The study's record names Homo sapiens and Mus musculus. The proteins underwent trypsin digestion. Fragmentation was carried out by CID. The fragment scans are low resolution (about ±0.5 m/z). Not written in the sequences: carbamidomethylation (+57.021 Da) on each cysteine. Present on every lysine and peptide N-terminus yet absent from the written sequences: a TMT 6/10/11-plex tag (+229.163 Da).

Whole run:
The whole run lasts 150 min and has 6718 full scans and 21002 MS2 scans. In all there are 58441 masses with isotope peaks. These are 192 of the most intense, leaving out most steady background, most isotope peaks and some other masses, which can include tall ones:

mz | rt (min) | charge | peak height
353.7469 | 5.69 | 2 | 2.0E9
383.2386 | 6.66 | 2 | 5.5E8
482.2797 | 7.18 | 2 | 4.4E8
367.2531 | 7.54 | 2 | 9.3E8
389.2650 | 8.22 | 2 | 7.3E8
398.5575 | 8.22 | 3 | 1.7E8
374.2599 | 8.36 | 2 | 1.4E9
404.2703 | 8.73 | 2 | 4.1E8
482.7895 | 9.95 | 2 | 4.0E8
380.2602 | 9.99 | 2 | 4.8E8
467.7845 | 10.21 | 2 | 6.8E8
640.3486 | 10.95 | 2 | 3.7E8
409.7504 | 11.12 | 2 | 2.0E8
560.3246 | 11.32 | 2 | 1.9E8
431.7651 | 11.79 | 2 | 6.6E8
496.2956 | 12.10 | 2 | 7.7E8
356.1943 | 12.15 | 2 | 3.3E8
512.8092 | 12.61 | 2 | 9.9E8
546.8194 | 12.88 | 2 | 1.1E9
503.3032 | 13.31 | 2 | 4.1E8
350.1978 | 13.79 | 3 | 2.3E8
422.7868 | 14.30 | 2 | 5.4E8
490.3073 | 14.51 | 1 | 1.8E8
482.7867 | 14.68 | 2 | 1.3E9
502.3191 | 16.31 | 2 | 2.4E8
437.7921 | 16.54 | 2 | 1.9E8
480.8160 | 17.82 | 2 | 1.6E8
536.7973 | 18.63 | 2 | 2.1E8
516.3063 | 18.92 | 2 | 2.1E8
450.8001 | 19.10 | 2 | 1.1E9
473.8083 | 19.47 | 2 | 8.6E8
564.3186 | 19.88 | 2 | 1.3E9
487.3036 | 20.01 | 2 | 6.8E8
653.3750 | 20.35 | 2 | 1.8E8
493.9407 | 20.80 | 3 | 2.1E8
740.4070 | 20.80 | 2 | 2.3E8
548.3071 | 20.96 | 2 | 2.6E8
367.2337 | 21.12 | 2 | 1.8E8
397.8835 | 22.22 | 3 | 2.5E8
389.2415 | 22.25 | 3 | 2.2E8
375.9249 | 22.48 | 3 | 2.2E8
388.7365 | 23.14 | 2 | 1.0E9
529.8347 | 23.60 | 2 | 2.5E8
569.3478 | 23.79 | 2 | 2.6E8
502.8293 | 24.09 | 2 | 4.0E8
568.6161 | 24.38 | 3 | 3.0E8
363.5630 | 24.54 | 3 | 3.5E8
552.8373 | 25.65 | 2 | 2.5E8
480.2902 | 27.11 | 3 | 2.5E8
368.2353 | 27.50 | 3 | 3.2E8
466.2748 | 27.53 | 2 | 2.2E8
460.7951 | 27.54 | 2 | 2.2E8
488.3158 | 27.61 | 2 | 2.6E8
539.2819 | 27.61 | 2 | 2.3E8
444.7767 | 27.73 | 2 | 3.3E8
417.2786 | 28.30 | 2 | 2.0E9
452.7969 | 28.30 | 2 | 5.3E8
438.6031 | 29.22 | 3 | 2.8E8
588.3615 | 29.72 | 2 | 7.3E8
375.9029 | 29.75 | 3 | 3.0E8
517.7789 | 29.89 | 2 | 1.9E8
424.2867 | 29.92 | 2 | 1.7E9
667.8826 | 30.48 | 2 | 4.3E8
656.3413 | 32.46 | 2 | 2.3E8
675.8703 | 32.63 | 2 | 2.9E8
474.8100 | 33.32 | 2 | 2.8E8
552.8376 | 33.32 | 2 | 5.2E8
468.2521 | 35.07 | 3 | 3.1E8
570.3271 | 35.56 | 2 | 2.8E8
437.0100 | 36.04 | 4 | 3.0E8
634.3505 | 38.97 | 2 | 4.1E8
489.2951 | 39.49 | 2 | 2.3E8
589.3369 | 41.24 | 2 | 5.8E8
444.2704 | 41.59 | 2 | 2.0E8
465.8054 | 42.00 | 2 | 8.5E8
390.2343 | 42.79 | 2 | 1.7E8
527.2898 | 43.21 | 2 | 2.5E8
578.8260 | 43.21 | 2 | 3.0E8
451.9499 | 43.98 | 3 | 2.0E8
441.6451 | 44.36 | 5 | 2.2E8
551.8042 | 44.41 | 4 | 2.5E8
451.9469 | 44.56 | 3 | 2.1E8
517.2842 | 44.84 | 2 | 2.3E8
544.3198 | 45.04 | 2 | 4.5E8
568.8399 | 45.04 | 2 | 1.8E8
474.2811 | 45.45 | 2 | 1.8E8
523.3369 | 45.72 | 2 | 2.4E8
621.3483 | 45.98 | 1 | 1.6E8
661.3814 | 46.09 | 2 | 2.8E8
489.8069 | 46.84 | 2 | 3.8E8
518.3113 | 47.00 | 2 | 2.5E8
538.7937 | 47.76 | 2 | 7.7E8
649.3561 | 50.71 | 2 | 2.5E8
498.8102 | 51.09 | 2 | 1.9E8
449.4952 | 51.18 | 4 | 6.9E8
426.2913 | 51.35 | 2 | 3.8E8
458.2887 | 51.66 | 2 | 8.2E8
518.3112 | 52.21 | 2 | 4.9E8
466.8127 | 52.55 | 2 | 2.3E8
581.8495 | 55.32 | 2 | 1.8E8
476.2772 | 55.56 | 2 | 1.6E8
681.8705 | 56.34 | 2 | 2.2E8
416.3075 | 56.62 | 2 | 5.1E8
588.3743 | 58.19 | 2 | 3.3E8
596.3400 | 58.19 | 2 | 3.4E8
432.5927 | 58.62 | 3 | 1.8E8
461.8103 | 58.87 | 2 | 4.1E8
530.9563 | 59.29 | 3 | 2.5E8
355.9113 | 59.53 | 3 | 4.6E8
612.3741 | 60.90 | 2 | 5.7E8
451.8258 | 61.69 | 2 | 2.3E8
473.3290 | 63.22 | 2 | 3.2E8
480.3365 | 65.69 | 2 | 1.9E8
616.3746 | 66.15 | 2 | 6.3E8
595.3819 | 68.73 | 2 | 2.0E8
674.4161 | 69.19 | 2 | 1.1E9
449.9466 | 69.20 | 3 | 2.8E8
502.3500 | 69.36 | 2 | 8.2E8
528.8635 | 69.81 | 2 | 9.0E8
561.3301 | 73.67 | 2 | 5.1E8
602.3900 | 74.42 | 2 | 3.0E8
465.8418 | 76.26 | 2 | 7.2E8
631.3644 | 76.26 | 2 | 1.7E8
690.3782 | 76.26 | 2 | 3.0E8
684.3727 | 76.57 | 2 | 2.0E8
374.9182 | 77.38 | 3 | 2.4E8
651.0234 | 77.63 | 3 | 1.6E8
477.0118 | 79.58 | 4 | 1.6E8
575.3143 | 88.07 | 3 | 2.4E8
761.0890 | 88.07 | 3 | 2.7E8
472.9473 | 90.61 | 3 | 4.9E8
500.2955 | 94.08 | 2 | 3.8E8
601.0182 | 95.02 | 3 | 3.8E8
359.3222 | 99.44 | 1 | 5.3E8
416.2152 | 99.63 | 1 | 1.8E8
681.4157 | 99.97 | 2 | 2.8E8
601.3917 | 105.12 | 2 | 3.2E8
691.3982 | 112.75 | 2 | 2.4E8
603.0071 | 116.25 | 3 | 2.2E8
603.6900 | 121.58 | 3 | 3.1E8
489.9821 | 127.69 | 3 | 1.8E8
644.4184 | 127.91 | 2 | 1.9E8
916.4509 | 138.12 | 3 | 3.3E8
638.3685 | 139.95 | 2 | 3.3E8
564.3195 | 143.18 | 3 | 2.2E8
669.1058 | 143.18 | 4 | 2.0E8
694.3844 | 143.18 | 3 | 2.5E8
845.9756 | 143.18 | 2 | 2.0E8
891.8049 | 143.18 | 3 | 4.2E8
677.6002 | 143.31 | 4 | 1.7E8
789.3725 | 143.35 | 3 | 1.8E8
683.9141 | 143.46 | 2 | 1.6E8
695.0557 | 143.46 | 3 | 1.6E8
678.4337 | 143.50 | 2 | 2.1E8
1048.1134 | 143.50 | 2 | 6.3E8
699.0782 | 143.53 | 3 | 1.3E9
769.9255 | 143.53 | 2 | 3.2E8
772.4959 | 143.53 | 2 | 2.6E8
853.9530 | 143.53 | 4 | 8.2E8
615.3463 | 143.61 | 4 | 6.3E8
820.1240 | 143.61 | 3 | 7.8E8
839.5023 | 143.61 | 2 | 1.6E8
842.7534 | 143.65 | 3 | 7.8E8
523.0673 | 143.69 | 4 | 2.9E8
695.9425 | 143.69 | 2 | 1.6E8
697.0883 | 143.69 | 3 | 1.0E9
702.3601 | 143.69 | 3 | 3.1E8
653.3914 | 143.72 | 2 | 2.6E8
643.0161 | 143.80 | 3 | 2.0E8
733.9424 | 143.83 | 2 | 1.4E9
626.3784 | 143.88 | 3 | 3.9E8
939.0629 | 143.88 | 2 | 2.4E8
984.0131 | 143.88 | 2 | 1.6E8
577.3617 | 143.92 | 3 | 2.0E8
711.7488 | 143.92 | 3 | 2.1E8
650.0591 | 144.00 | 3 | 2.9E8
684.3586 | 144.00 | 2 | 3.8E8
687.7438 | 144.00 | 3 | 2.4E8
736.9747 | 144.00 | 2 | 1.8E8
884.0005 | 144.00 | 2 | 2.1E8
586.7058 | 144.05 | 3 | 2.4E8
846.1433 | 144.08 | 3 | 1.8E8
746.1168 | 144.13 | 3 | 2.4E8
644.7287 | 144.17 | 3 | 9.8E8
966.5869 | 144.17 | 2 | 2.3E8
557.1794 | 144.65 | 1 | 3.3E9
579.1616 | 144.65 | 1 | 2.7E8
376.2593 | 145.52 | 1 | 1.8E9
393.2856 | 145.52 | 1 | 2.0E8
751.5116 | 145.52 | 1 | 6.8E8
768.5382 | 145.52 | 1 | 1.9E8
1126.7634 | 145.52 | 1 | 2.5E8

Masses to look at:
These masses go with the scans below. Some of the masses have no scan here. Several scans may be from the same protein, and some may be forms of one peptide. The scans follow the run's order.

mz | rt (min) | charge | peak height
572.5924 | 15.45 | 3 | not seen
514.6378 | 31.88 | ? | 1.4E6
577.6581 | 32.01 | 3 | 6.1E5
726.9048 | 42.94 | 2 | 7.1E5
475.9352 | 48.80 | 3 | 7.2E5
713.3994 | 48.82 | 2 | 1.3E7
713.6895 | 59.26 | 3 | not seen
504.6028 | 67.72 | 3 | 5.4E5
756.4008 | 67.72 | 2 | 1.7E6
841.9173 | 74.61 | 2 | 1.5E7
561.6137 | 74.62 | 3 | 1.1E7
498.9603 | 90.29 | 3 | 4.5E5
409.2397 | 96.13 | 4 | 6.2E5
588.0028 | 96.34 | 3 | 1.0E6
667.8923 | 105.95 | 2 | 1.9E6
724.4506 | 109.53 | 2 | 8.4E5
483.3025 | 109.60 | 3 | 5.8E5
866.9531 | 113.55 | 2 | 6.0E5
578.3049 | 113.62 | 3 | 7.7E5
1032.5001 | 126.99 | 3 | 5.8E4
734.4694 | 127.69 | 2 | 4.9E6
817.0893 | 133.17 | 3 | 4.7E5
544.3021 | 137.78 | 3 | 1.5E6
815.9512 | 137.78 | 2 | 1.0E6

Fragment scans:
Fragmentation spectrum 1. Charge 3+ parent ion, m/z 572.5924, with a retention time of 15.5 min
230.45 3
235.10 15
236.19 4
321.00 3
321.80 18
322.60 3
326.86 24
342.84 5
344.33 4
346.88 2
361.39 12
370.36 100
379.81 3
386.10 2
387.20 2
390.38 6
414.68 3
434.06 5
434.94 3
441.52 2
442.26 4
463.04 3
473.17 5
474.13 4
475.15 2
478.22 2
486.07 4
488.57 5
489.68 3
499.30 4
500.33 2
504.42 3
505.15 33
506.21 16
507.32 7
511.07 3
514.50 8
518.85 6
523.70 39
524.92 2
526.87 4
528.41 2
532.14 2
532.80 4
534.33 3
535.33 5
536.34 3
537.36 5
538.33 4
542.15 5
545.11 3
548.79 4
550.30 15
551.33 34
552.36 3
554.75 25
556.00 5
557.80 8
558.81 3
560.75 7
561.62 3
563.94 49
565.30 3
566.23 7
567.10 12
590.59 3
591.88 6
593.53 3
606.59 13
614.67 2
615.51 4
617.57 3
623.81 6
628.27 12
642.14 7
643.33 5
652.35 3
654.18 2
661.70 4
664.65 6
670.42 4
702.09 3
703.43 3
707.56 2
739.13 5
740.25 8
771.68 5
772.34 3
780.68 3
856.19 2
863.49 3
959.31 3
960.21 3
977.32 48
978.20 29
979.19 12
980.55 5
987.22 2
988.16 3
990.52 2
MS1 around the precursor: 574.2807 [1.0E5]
Top candidate: CPQSCDPHAMQR
Confidence: 99%
Marked peaks:
ion	m/z
y5++	321.80
y6++	370.36
y3	434.06
y4	505.15
y9++	551.33
b6	977.32
b6 13C	978.20

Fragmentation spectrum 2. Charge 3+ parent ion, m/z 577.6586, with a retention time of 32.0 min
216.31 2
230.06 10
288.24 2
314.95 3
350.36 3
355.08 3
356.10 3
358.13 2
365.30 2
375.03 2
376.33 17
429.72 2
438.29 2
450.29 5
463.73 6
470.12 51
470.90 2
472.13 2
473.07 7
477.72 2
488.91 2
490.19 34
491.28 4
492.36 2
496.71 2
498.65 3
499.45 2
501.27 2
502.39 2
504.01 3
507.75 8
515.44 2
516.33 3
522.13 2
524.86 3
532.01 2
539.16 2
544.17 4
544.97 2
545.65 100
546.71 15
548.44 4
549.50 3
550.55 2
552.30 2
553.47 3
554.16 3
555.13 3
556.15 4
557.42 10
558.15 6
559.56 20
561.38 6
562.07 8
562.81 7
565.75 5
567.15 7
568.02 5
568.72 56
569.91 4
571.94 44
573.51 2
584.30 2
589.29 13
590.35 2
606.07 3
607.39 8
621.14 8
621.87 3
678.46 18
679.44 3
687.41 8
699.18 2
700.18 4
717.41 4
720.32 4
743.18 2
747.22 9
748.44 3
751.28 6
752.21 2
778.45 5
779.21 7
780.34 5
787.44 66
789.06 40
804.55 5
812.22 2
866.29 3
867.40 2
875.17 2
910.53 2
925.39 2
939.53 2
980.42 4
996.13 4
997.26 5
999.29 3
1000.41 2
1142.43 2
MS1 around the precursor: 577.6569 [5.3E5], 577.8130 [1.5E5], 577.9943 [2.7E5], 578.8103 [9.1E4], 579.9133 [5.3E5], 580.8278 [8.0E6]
Top candidate: QRSYYSQVNK
Confidence: 95%
Marked peaks:
ion	m/z
y1	376.33
y2	490.19
y2 13C	491.28
b6++	507.75
y7++	565.75
y3	589.29
y3 13C	590.35
b8++	621.14
b9++ or y9-H2O++	678.46
y9++	687.41
y4	717.41
b4-NH3	747.22
y5	804.55

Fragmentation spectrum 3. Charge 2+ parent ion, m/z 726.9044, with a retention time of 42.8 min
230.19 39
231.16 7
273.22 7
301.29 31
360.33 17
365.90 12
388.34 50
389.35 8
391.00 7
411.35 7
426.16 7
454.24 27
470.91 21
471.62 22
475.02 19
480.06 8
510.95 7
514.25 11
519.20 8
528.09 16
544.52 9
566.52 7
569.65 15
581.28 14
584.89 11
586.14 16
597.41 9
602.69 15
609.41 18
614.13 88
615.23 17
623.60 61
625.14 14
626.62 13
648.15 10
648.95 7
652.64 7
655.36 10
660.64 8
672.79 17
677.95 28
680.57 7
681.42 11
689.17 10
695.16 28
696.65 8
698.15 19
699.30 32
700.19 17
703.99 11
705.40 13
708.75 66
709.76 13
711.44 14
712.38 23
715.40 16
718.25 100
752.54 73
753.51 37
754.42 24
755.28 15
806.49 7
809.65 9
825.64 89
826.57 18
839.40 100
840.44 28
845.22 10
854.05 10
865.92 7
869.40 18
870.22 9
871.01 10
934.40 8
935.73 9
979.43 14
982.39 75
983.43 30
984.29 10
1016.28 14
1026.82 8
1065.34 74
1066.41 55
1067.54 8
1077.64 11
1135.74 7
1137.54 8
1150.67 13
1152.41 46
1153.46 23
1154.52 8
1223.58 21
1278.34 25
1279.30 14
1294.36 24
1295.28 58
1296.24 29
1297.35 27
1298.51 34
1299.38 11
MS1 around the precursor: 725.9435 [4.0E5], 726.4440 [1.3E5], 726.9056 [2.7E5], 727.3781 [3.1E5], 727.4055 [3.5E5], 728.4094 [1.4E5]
Top candidate: ASPEPSALPAQR
Confidence: 99%
Marked peaks:
ion	m/z
a1	273.22
b1	301.29
b2	388.34
b2 13C	389.35
y8-H2O++	411.35
a4	586.14
b4	614.13
b4 13C	615.23
y6	655.36
b5	711.44
y8	839.40
y8 13C	840.44
b7	869.40
b7 13C	870.22
b8	982.39
b8 13C	983.43
y10	1065.34
y10 13C	1066.41
b10	1150.67
y11	1152.41
y11 13C	1153.46

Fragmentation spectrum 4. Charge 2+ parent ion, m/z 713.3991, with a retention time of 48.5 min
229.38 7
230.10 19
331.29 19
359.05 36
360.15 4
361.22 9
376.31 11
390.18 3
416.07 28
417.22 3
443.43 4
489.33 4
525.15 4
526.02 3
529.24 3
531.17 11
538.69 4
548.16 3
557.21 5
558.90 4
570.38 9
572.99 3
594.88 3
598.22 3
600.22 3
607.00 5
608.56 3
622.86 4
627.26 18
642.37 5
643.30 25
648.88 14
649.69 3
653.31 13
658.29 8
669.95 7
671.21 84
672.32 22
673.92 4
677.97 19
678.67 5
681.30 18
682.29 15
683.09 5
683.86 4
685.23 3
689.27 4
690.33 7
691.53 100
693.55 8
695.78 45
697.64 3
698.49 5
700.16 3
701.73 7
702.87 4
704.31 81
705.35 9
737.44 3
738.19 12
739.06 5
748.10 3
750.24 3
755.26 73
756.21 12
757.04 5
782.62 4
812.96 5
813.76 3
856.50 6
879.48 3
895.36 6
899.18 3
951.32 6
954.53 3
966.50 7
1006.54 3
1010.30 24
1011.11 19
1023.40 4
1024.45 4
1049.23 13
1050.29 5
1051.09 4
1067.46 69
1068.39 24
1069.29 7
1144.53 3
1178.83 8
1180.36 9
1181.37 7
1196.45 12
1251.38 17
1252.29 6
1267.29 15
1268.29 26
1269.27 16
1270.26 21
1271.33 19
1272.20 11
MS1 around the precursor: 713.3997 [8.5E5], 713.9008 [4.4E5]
Top candidate: EGPGTPPTTLAR
Confidence: 99%
Marked peaks:
ion	m/z
y3 or b1	359.05
b2	416.07
b2 13C	417.22
a5	643.30
b5-H2O	653.31
y6	658.29
b5	671.21
b5 13C	672.32
parent-H2O++	704.31
y7-NH3	738.19
y7-NH3 13C	739.06
b6-H2O	750.24
y7	755.26
y7 13C	756.21
y9-H2O	895.36
b8	966.50
y10	1010.30
y10 13C	1011.11
y11	1067.46
y11 13C	1068.39
b10	1180.36
b10 13C	1181.37
b11	1251.38
b11 13C	1252.29

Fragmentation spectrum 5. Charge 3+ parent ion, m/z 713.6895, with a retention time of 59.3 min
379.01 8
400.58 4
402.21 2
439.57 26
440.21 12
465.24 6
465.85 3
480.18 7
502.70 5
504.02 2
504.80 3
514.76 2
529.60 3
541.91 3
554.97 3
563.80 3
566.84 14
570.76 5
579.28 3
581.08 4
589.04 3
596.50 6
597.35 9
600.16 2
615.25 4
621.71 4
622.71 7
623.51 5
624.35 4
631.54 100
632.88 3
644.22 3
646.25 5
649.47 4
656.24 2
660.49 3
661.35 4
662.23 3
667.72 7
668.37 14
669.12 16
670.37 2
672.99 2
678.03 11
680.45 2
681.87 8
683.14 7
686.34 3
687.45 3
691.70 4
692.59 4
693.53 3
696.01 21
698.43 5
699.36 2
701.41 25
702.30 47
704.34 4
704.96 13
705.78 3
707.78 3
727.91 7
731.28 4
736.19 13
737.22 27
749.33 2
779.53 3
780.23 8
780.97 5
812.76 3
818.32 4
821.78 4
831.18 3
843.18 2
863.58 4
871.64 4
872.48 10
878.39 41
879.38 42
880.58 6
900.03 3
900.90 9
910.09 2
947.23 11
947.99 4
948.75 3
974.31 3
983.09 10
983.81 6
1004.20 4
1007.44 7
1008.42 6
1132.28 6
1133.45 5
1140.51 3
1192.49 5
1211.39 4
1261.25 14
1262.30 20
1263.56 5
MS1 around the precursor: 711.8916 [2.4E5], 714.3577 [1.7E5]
Top candidate: TAQNSSEGQEPISTTGFR
Confidence: 99%
Marked peaks:
ion	m/z
y3	379.01
b2	402.21
y8++	439.57
y4	480.18
b9++	566.84
y5	581.08
b10++	631.54
b4	644.22
y6	668.37
y13++	704.96
b5	731.28
b12++	736.19
b6	818.32
y8	878.39
b7	947.23
b17++	983.09
y9	1007.44
y11	1192.49
b10	1261.25

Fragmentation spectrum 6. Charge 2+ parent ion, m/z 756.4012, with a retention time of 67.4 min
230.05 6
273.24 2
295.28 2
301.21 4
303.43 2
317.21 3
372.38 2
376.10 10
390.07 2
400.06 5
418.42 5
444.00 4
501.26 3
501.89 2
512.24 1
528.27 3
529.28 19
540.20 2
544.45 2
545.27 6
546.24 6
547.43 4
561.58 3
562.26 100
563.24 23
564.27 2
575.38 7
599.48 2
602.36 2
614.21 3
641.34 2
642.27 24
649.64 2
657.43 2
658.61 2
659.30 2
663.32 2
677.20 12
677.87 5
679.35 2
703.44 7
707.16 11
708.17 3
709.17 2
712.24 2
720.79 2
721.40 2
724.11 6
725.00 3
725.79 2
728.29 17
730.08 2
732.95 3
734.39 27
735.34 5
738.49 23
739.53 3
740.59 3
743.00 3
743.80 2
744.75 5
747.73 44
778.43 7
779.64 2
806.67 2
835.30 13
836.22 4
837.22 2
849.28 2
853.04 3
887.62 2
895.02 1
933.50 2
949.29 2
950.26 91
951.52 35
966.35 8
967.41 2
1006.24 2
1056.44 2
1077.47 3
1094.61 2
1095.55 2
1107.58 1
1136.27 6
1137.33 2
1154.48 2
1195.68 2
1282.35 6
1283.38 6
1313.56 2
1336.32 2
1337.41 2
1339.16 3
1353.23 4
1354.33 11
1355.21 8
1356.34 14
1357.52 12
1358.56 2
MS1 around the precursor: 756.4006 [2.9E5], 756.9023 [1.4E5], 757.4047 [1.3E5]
Top candidate: STQMTGDWK
Confidence: 99%
Marked peaks:
ion	m/z
b1	317.21
y1	376.10
b2-H2O	400.06
b3-H2O	528.27
b3-NH3	529.28
y2-NH3	545.27
b3	546.24
y2	562.26
y2 13C	563.24
y3 or b4	677.20
y4	734.39
y4 13C	735.34
parent-H2O++	747.73
y5 or b6	835.30
b7	950.26
y6	966.35
y6 13C	967.41
y7-NH3	1077.47
b8	1136.27
b8 13C	1137.33

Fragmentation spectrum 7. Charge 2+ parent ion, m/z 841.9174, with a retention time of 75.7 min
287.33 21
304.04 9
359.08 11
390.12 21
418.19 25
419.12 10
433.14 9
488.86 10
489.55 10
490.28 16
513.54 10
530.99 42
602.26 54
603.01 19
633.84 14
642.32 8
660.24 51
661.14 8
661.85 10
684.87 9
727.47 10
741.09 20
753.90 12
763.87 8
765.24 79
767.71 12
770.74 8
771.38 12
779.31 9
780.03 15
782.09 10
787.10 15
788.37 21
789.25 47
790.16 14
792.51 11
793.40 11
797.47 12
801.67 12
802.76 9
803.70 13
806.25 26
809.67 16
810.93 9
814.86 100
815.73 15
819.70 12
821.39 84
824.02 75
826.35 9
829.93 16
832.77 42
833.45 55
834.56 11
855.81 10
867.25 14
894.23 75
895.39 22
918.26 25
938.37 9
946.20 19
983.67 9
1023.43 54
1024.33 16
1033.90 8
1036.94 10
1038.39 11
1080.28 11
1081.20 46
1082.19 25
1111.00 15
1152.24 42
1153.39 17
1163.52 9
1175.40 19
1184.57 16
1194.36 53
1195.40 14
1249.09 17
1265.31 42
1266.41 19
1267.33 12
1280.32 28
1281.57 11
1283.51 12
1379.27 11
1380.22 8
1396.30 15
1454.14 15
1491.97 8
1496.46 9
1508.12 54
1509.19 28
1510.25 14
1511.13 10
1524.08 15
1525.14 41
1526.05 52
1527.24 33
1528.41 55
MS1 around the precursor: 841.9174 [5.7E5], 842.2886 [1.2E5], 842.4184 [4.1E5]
Top candidate: GMALYEEEQVER
Confidence: 99%
Marked peaks:
ion	m/z
y2	304.04
a2	390.12
b2	418.19
y4	530.99
b4	602.26
y5	660.24
y5 13C	661.14
b5	765.24
y6	789.25
y6 13C	790.16
parent-H2O++	832.77
b6	894.23
b6 13C	895.39
y7	918.26
b7	1023.43
b7 13C	1024.33
y8	1081.20
y8 13C	1082.19
b8	1152.24
b8 13C	1153.39
y9	1194.36
y9 13C	1195.40
y10	1265.31
y10 13C	1266.41
b9	1280.32
y11	1396.30

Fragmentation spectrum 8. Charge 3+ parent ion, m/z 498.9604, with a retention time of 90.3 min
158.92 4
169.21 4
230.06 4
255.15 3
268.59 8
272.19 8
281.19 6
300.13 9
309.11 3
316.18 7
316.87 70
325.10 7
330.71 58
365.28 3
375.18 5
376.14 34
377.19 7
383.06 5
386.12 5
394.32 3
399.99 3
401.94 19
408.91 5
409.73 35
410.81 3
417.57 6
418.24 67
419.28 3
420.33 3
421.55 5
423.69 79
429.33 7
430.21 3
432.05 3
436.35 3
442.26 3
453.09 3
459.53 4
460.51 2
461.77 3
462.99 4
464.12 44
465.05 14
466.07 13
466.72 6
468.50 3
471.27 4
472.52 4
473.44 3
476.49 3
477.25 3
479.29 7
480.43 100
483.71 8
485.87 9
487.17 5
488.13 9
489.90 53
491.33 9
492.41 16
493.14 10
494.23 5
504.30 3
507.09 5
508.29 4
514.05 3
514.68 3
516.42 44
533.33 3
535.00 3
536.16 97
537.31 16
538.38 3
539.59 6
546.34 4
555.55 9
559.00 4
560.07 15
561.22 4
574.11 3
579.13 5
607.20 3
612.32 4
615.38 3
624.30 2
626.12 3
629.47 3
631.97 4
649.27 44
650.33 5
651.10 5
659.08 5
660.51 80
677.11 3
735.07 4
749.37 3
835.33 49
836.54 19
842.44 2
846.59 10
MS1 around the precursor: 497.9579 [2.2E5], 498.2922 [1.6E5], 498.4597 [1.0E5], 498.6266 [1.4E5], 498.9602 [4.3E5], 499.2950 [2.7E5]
Top candidate: PHPVWLCK
Confidence: 98%
Marked peaks:
ion	m/z
immonium W	158.92
y2++	268.59
b4++	330.71
y1	376.14
y1 13C	377.19
y4++	418.24
b5++	423.69
b2	464.12
b2 13C	465.05
b6++	480.43
parent-H2O+++	493.14
y6++	516.42
y2	536.16
y2 13C	537.31
b7++	560.07
y3	649.27
y3 13C	650.33
y4	835.33

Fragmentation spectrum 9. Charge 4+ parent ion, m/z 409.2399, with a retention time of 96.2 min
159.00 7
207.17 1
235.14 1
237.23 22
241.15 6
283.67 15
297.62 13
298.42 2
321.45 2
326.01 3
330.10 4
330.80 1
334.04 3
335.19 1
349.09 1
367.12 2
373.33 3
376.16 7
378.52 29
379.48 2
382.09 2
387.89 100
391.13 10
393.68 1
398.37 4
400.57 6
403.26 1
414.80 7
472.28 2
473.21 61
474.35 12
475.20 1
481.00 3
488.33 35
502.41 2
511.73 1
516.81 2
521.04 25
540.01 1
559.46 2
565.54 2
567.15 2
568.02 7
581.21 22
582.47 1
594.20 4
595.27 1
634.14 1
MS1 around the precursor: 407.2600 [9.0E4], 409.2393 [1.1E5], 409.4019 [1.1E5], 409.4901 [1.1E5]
Top candidate: HNIPHFWPK
Confidence: 99%
Marked peaks:
ion	m/z
immonium W	159.00
y2++	237.23
b2++	241.15
b3++	297.62
y3++	330.10
y1	376.16
b7+++	387.89
b5++	414.80
y5++	472.28
y2	473.21
y2 13C	474.35
b6++	488.33
y6++	521.04
b7++	581.21
b3	594.20
b3 13C	595.27

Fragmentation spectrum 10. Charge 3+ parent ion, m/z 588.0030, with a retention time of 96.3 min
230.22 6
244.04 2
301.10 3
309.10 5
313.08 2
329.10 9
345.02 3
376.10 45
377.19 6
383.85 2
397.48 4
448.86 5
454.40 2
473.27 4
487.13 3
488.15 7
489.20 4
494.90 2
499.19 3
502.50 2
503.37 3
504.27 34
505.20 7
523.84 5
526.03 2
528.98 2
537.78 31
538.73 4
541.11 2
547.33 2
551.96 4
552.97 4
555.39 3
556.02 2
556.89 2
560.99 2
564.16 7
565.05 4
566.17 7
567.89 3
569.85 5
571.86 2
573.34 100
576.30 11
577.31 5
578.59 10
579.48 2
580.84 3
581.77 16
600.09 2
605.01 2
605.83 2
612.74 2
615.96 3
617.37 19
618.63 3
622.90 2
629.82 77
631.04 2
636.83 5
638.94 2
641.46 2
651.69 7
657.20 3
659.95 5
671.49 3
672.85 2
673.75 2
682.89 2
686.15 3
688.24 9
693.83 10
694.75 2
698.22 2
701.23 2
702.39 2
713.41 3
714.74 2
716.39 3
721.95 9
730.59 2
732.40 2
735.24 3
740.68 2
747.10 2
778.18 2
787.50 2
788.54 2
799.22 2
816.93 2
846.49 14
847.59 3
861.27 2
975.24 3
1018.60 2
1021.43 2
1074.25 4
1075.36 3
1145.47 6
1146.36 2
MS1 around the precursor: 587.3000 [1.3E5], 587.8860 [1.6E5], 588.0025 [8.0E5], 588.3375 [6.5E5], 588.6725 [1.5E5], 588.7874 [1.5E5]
Top candidate: VSQQGMDVALQK
Confidence: 99%
Marked peaks:
ion	m/z
a1	301.10
b1	329.10
y1	376.10
y1 13C	377.19
y2	504.27
y2 13C	505.20
b8++	537.78
b9++	573.34
y3	617.37
b10++	629.82
y4	688.24
b11++	693.83
b7	975.24
b9	1145.47
b9 13C	1146.36

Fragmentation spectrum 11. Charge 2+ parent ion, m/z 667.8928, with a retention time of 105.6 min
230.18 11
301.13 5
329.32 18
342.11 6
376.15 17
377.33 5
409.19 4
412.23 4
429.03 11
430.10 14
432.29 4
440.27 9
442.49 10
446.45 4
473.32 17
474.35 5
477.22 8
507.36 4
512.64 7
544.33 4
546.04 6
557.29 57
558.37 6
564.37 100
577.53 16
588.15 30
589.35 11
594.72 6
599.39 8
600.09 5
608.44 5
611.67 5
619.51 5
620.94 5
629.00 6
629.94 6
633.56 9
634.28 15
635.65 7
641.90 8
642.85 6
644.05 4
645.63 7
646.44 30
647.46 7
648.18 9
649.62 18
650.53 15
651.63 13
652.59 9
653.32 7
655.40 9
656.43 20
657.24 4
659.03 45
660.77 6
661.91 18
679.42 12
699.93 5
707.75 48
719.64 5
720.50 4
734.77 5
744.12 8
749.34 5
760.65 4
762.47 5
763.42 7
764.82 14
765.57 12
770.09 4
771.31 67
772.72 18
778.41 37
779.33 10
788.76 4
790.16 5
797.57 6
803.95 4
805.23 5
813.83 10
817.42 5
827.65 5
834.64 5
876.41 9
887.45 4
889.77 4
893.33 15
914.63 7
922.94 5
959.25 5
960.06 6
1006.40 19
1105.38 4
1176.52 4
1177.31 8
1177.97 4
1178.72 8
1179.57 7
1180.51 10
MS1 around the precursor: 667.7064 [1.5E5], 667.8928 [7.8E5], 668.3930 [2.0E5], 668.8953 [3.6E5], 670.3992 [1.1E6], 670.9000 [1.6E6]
Top candidate: VLDVDGMK
Confidence: 99%
Marked peaks:
ion	m/z
a1	301.13
b1	329.32
y1	376.15
y1 13C	377.33
b2	442.49
y2	507.36
b3	557.29
b3 13C	558.37
y3	564.37
b4	656.43
b4 13C	657.24
parent-H2O++	659.03
y4	679.42
b5	771.31
y5	778.41
y5 13C	779.33
y6-NH3	876.41
y6	893.33
y7	1006.40

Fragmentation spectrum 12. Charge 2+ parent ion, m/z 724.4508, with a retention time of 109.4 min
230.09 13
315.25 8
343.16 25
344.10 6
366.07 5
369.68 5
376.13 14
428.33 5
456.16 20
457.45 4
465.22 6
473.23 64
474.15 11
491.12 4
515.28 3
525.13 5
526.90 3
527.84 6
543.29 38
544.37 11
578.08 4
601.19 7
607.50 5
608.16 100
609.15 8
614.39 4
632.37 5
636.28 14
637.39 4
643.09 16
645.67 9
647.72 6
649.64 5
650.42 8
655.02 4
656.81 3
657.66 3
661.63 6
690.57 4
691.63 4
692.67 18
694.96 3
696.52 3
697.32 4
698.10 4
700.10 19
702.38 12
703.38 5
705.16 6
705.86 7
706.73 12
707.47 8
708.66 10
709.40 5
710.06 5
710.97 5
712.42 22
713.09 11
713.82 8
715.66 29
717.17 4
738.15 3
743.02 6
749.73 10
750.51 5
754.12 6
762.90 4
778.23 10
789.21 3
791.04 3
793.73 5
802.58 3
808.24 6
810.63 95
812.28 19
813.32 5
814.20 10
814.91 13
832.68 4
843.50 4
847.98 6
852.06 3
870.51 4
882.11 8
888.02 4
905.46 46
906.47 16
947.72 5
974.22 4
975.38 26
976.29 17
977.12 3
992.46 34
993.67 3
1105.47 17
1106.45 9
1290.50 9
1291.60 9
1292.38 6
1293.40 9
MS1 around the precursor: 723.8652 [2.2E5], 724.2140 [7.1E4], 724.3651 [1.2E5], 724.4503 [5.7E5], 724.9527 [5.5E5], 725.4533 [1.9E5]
Top candidate: LLSPTAYPK
Confidence: 99%
Marked peaks:
ion	m/z
a1	315.25
b1	343.16
y1	376.13
a2	428.33
b2 or y2-NH3	456.16
y2	473.23
y2 13C	474.15
a3	515.28
b3	543.29
b3 13C	544.37
y3	636.28
y3 13C	637.39
y4	707.47
parent-H2O++	715.66
b6	812.28
b6 13C	813.32
y6	905.46
y6 13C	906.47
b7 or y7-NH3	975.38
y7	992.46
y8	1105.47
y8 13C	1106.45

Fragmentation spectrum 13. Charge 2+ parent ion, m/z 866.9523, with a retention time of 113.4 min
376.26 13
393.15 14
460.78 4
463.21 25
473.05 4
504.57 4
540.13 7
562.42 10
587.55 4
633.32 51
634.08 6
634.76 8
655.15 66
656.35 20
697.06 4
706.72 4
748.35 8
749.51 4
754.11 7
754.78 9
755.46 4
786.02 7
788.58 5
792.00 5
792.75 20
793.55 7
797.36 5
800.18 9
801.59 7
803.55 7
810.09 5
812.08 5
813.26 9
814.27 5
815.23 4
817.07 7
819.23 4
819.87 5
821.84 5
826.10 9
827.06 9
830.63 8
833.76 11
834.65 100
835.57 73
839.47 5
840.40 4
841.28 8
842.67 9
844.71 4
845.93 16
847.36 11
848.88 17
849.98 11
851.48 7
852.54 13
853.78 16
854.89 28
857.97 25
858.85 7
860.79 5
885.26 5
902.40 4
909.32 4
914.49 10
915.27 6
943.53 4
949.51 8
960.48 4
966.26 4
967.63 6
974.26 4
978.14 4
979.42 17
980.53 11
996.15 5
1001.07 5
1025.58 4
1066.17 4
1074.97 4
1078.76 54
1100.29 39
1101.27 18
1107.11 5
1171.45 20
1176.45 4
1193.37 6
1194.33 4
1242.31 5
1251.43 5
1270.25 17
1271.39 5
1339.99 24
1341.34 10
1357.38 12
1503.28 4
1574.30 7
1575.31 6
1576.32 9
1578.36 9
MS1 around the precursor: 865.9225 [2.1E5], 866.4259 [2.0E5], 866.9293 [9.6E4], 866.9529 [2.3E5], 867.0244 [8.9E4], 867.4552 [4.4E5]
Top candidate: YFDVCADAVSK
Confidence: 99%
Marked peaks:
ion	m/z
y1	376.26
b1	393.15
y2	463.21
b2	540.13
y3	562.42
y4	633.32
b3	655.15
y5	748.35
y5 13C	749.51
parent-H2O++	857.97
b5	914.49
y7	979.42
y7 13C	980.53
y8	1078.76
b7	1100.29
b7 13C	1101.27
b8	1171.45
y9-NH3	1176.45
y9	1193.37
y9 13C	1194.33
b10	1357.38

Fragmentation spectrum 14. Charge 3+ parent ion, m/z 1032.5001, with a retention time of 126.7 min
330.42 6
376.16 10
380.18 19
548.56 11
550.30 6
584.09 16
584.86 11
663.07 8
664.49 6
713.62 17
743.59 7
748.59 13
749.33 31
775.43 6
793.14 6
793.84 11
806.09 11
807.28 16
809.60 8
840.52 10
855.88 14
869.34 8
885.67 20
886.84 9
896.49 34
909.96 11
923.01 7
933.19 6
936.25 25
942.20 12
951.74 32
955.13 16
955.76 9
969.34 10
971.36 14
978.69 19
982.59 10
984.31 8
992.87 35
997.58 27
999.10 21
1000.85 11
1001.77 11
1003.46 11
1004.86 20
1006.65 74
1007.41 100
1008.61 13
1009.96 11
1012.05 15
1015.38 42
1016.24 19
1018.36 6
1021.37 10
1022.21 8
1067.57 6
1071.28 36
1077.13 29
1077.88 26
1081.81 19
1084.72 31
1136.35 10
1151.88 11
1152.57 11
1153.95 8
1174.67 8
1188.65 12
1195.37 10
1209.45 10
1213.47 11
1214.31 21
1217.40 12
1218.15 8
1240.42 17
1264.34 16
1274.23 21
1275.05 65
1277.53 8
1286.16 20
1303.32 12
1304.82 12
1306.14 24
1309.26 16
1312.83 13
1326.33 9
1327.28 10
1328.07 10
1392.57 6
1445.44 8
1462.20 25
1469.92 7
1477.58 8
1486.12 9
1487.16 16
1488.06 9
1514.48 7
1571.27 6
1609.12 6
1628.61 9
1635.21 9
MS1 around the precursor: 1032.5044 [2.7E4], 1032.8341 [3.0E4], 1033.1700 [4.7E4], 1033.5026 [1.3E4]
Top candidate: KGDEYDVCAICLEEYEDGDK
Confidence: 99%
Marked peaks:
ion	m/z
y1	376.16
b3++	380.18
b6++	584.09
b8++	713.62
b9++	749.33
y5-NH3	775.43
b11++	885.67
b12-H2O++	933.19
b12++	942.20
b13++	1006.65
y7-NH3	1067.57
b14++	1071.28
y7	1084.72
b15++	1152.57
y8	1213.47
b17++	1275.05
b18++	1303.32

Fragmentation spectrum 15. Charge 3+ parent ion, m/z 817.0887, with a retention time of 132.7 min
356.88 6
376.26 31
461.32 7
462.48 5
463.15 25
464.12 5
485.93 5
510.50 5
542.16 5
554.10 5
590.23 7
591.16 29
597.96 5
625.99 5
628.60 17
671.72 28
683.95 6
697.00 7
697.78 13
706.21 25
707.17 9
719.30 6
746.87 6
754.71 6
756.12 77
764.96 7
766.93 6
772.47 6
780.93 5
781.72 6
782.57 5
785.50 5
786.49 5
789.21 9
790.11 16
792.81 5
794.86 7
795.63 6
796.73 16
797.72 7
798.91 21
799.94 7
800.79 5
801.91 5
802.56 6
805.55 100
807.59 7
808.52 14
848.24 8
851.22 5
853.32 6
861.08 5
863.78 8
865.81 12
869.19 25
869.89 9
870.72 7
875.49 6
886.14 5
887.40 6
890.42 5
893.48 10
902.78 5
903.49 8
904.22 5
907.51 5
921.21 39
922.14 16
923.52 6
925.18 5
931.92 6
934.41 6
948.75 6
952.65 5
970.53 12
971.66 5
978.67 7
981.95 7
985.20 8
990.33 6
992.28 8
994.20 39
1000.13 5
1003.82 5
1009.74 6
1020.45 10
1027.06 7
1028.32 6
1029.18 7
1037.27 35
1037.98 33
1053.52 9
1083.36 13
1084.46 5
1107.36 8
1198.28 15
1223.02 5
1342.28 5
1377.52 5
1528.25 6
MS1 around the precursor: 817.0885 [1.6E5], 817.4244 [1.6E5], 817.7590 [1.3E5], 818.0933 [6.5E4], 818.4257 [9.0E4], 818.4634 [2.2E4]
Top candidate: SELFYTLN[+0.9840]GSSVDSQQSK
Confidence: 98%
Marked peaks:
ion	m/z
y1	376.26
y2	463.15
y2 13C	464.12
y3	591.16
b9++	628.60
b10++	671.72
b4	706.21
b4 13C	707.17
y4	719.30
b12-H2O++	756.12
y5-NH3	789.21
b5-H2O	851.22
y14-NH3++ or y14-H2O++	863.78
b14++	865.81
b5	869.19
y6	921.21
y6 13C	922.14
b6	970.53
b6 13C	971.66
b16++	994.20
y7	1020.45
b17++	1037.27
b7	1083.36
b7 13C	1084.46
y8	1107.36
b8	1198.28

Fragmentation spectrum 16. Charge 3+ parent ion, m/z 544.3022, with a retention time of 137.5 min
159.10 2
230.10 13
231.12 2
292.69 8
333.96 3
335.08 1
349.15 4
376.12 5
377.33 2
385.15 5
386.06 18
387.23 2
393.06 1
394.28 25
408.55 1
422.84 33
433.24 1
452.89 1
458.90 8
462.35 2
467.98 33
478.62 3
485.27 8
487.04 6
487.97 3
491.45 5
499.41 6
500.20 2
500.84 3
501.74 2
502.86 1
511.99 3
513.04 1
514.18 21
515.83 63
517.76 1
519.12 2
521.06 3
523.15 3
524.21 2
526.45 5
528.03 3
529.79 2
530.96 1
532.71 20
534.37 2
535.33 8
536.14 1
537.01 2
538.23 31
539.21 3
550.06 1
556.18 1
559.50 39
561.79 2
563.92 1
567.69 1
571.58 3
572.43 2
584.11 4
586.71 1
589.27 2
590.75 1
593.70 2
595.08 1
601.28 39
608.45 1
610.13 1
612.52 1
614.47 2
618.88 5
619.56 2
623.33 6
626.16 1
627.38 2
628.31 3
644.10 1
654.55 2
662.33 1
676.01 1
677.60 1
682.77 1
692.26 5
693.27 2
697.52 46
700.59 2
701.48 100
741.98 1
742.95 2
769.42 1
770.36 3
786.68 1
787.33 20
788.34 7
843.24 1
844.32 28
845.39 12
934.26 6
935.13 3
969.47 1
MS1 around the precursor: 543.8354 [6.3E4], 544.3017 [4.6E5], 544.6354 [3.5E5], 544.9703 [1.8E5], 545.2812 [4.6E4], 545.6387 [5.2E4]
Top candidate: GSIPIFWSQRPN
Confidence: 99%
Marked peaks:
ion	m/z
immonium W	159.10
y2	230.10
y3	386.06
y3 13C	387.23
y6++	394.28
b6++	422.84
y7-H2O++	458.90
y7++	467.98
y4	514.18
b7++	515.83
parent-H2O+++	538.23
b8++	559.50
y5	601.28
b9++	623.33
b5	697.52
b10++	701.48
y6	787.33
y6 13C	788.34
b6	844.32
b6 13C	845.39
y7	934.26
y7 13C	935.13

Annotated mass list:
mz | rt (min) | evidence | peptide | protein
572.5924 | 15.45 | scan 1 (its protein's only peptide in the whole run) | CPQSCDPHAMQR | Thsd7b (rests on one peptide)
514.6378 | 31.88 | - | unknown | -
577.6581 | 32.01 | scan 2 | QRSYYSQVNK | Scai
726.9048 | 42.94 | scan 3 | ASPEPSALPAQR | Pitpnm1
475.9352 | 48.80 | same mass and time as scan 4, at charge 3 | EGPGTPPTTLAR | Pitpnm1
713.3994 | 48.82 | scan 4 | EGPGTPPTTLAR | Pitpnm1
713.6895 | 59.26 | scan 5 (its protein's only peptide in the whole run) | TAQNSSEGQEPISTTGFR | TCAIM (rests on one peptide)
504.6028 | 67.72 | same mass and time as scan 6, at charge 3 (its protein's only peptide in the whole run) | STQMTGDWK | Ppp1r13b (rests on one peptide)
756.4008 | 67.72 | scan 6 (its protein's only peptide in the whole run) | STQMTGDWK | Ppp1r13b (rests on one peptide)
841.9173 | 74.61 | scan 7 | GMALYEEEQVER | Rph3a
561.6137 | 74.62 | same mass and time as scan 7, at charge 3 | GMALYEEEQVER | Rph3a
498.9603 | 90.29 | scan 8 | PHPVWLCK | Rph3a
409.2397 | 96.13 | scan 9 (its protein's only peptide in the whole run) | HNIPHFWPK | Thra (rests on one peptide)
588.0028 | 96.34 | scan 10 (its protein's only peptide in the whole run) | VSQQGMDVALQK | Grid2 (rests on one peptide)
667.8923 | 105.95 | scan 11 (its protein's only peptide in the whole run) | VLDVDGMK | Rab26 (or a close relative) (rests on one peptide)
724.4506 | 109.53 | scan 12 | LLSPTAYPK | Scai
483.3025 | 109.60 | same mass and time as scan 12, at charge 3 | LLSPTAYPK | Scai
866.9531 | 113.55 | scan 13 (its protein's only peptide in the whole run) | YFDVCADAVSK | Cert1 (rests on one peptide)
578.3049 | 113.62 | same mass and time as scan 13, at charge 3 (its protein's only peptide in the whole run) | YFDVCADAVSK | Cert1 (rests on one peptide)
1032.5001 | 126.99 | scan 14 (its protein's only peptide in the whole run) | KGDEYDVCAICLEEYEDGDK | Rnf13 (rests on one peptide)
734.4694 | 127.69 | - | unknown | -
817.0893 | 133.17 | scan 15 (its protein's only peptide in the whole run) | SELFYTLN[+0.9840]GSSVDSQQSK | Cyld (rests on one peptide)
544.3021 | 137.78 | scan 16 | GSIPIFWSQRPN | Sacm1l
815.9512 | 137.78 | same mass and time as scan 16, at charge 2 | GSIPIFWSQRPN | Sacm1l

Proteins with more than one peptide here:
- Scans 2 and 12: 2 peptides of Protein SCAI (Scai, Q8C8N2). These scans cover residues 159-168 and 455-463 of its 606 residues.
- Scans 3 and 4: 2 peptides of Membrane-associated phosphatidylinositol transfer protein 1 (Pitpnm1, O35954). These scans cover residues 620-631 and 1218-1229 of its 1243 residues.
- Scans 7 and 8: 2 peptides of Rabphilin-3A (Rph3a, P47708). These scans cover residues 131-138 and 520-531 of its 681 residues.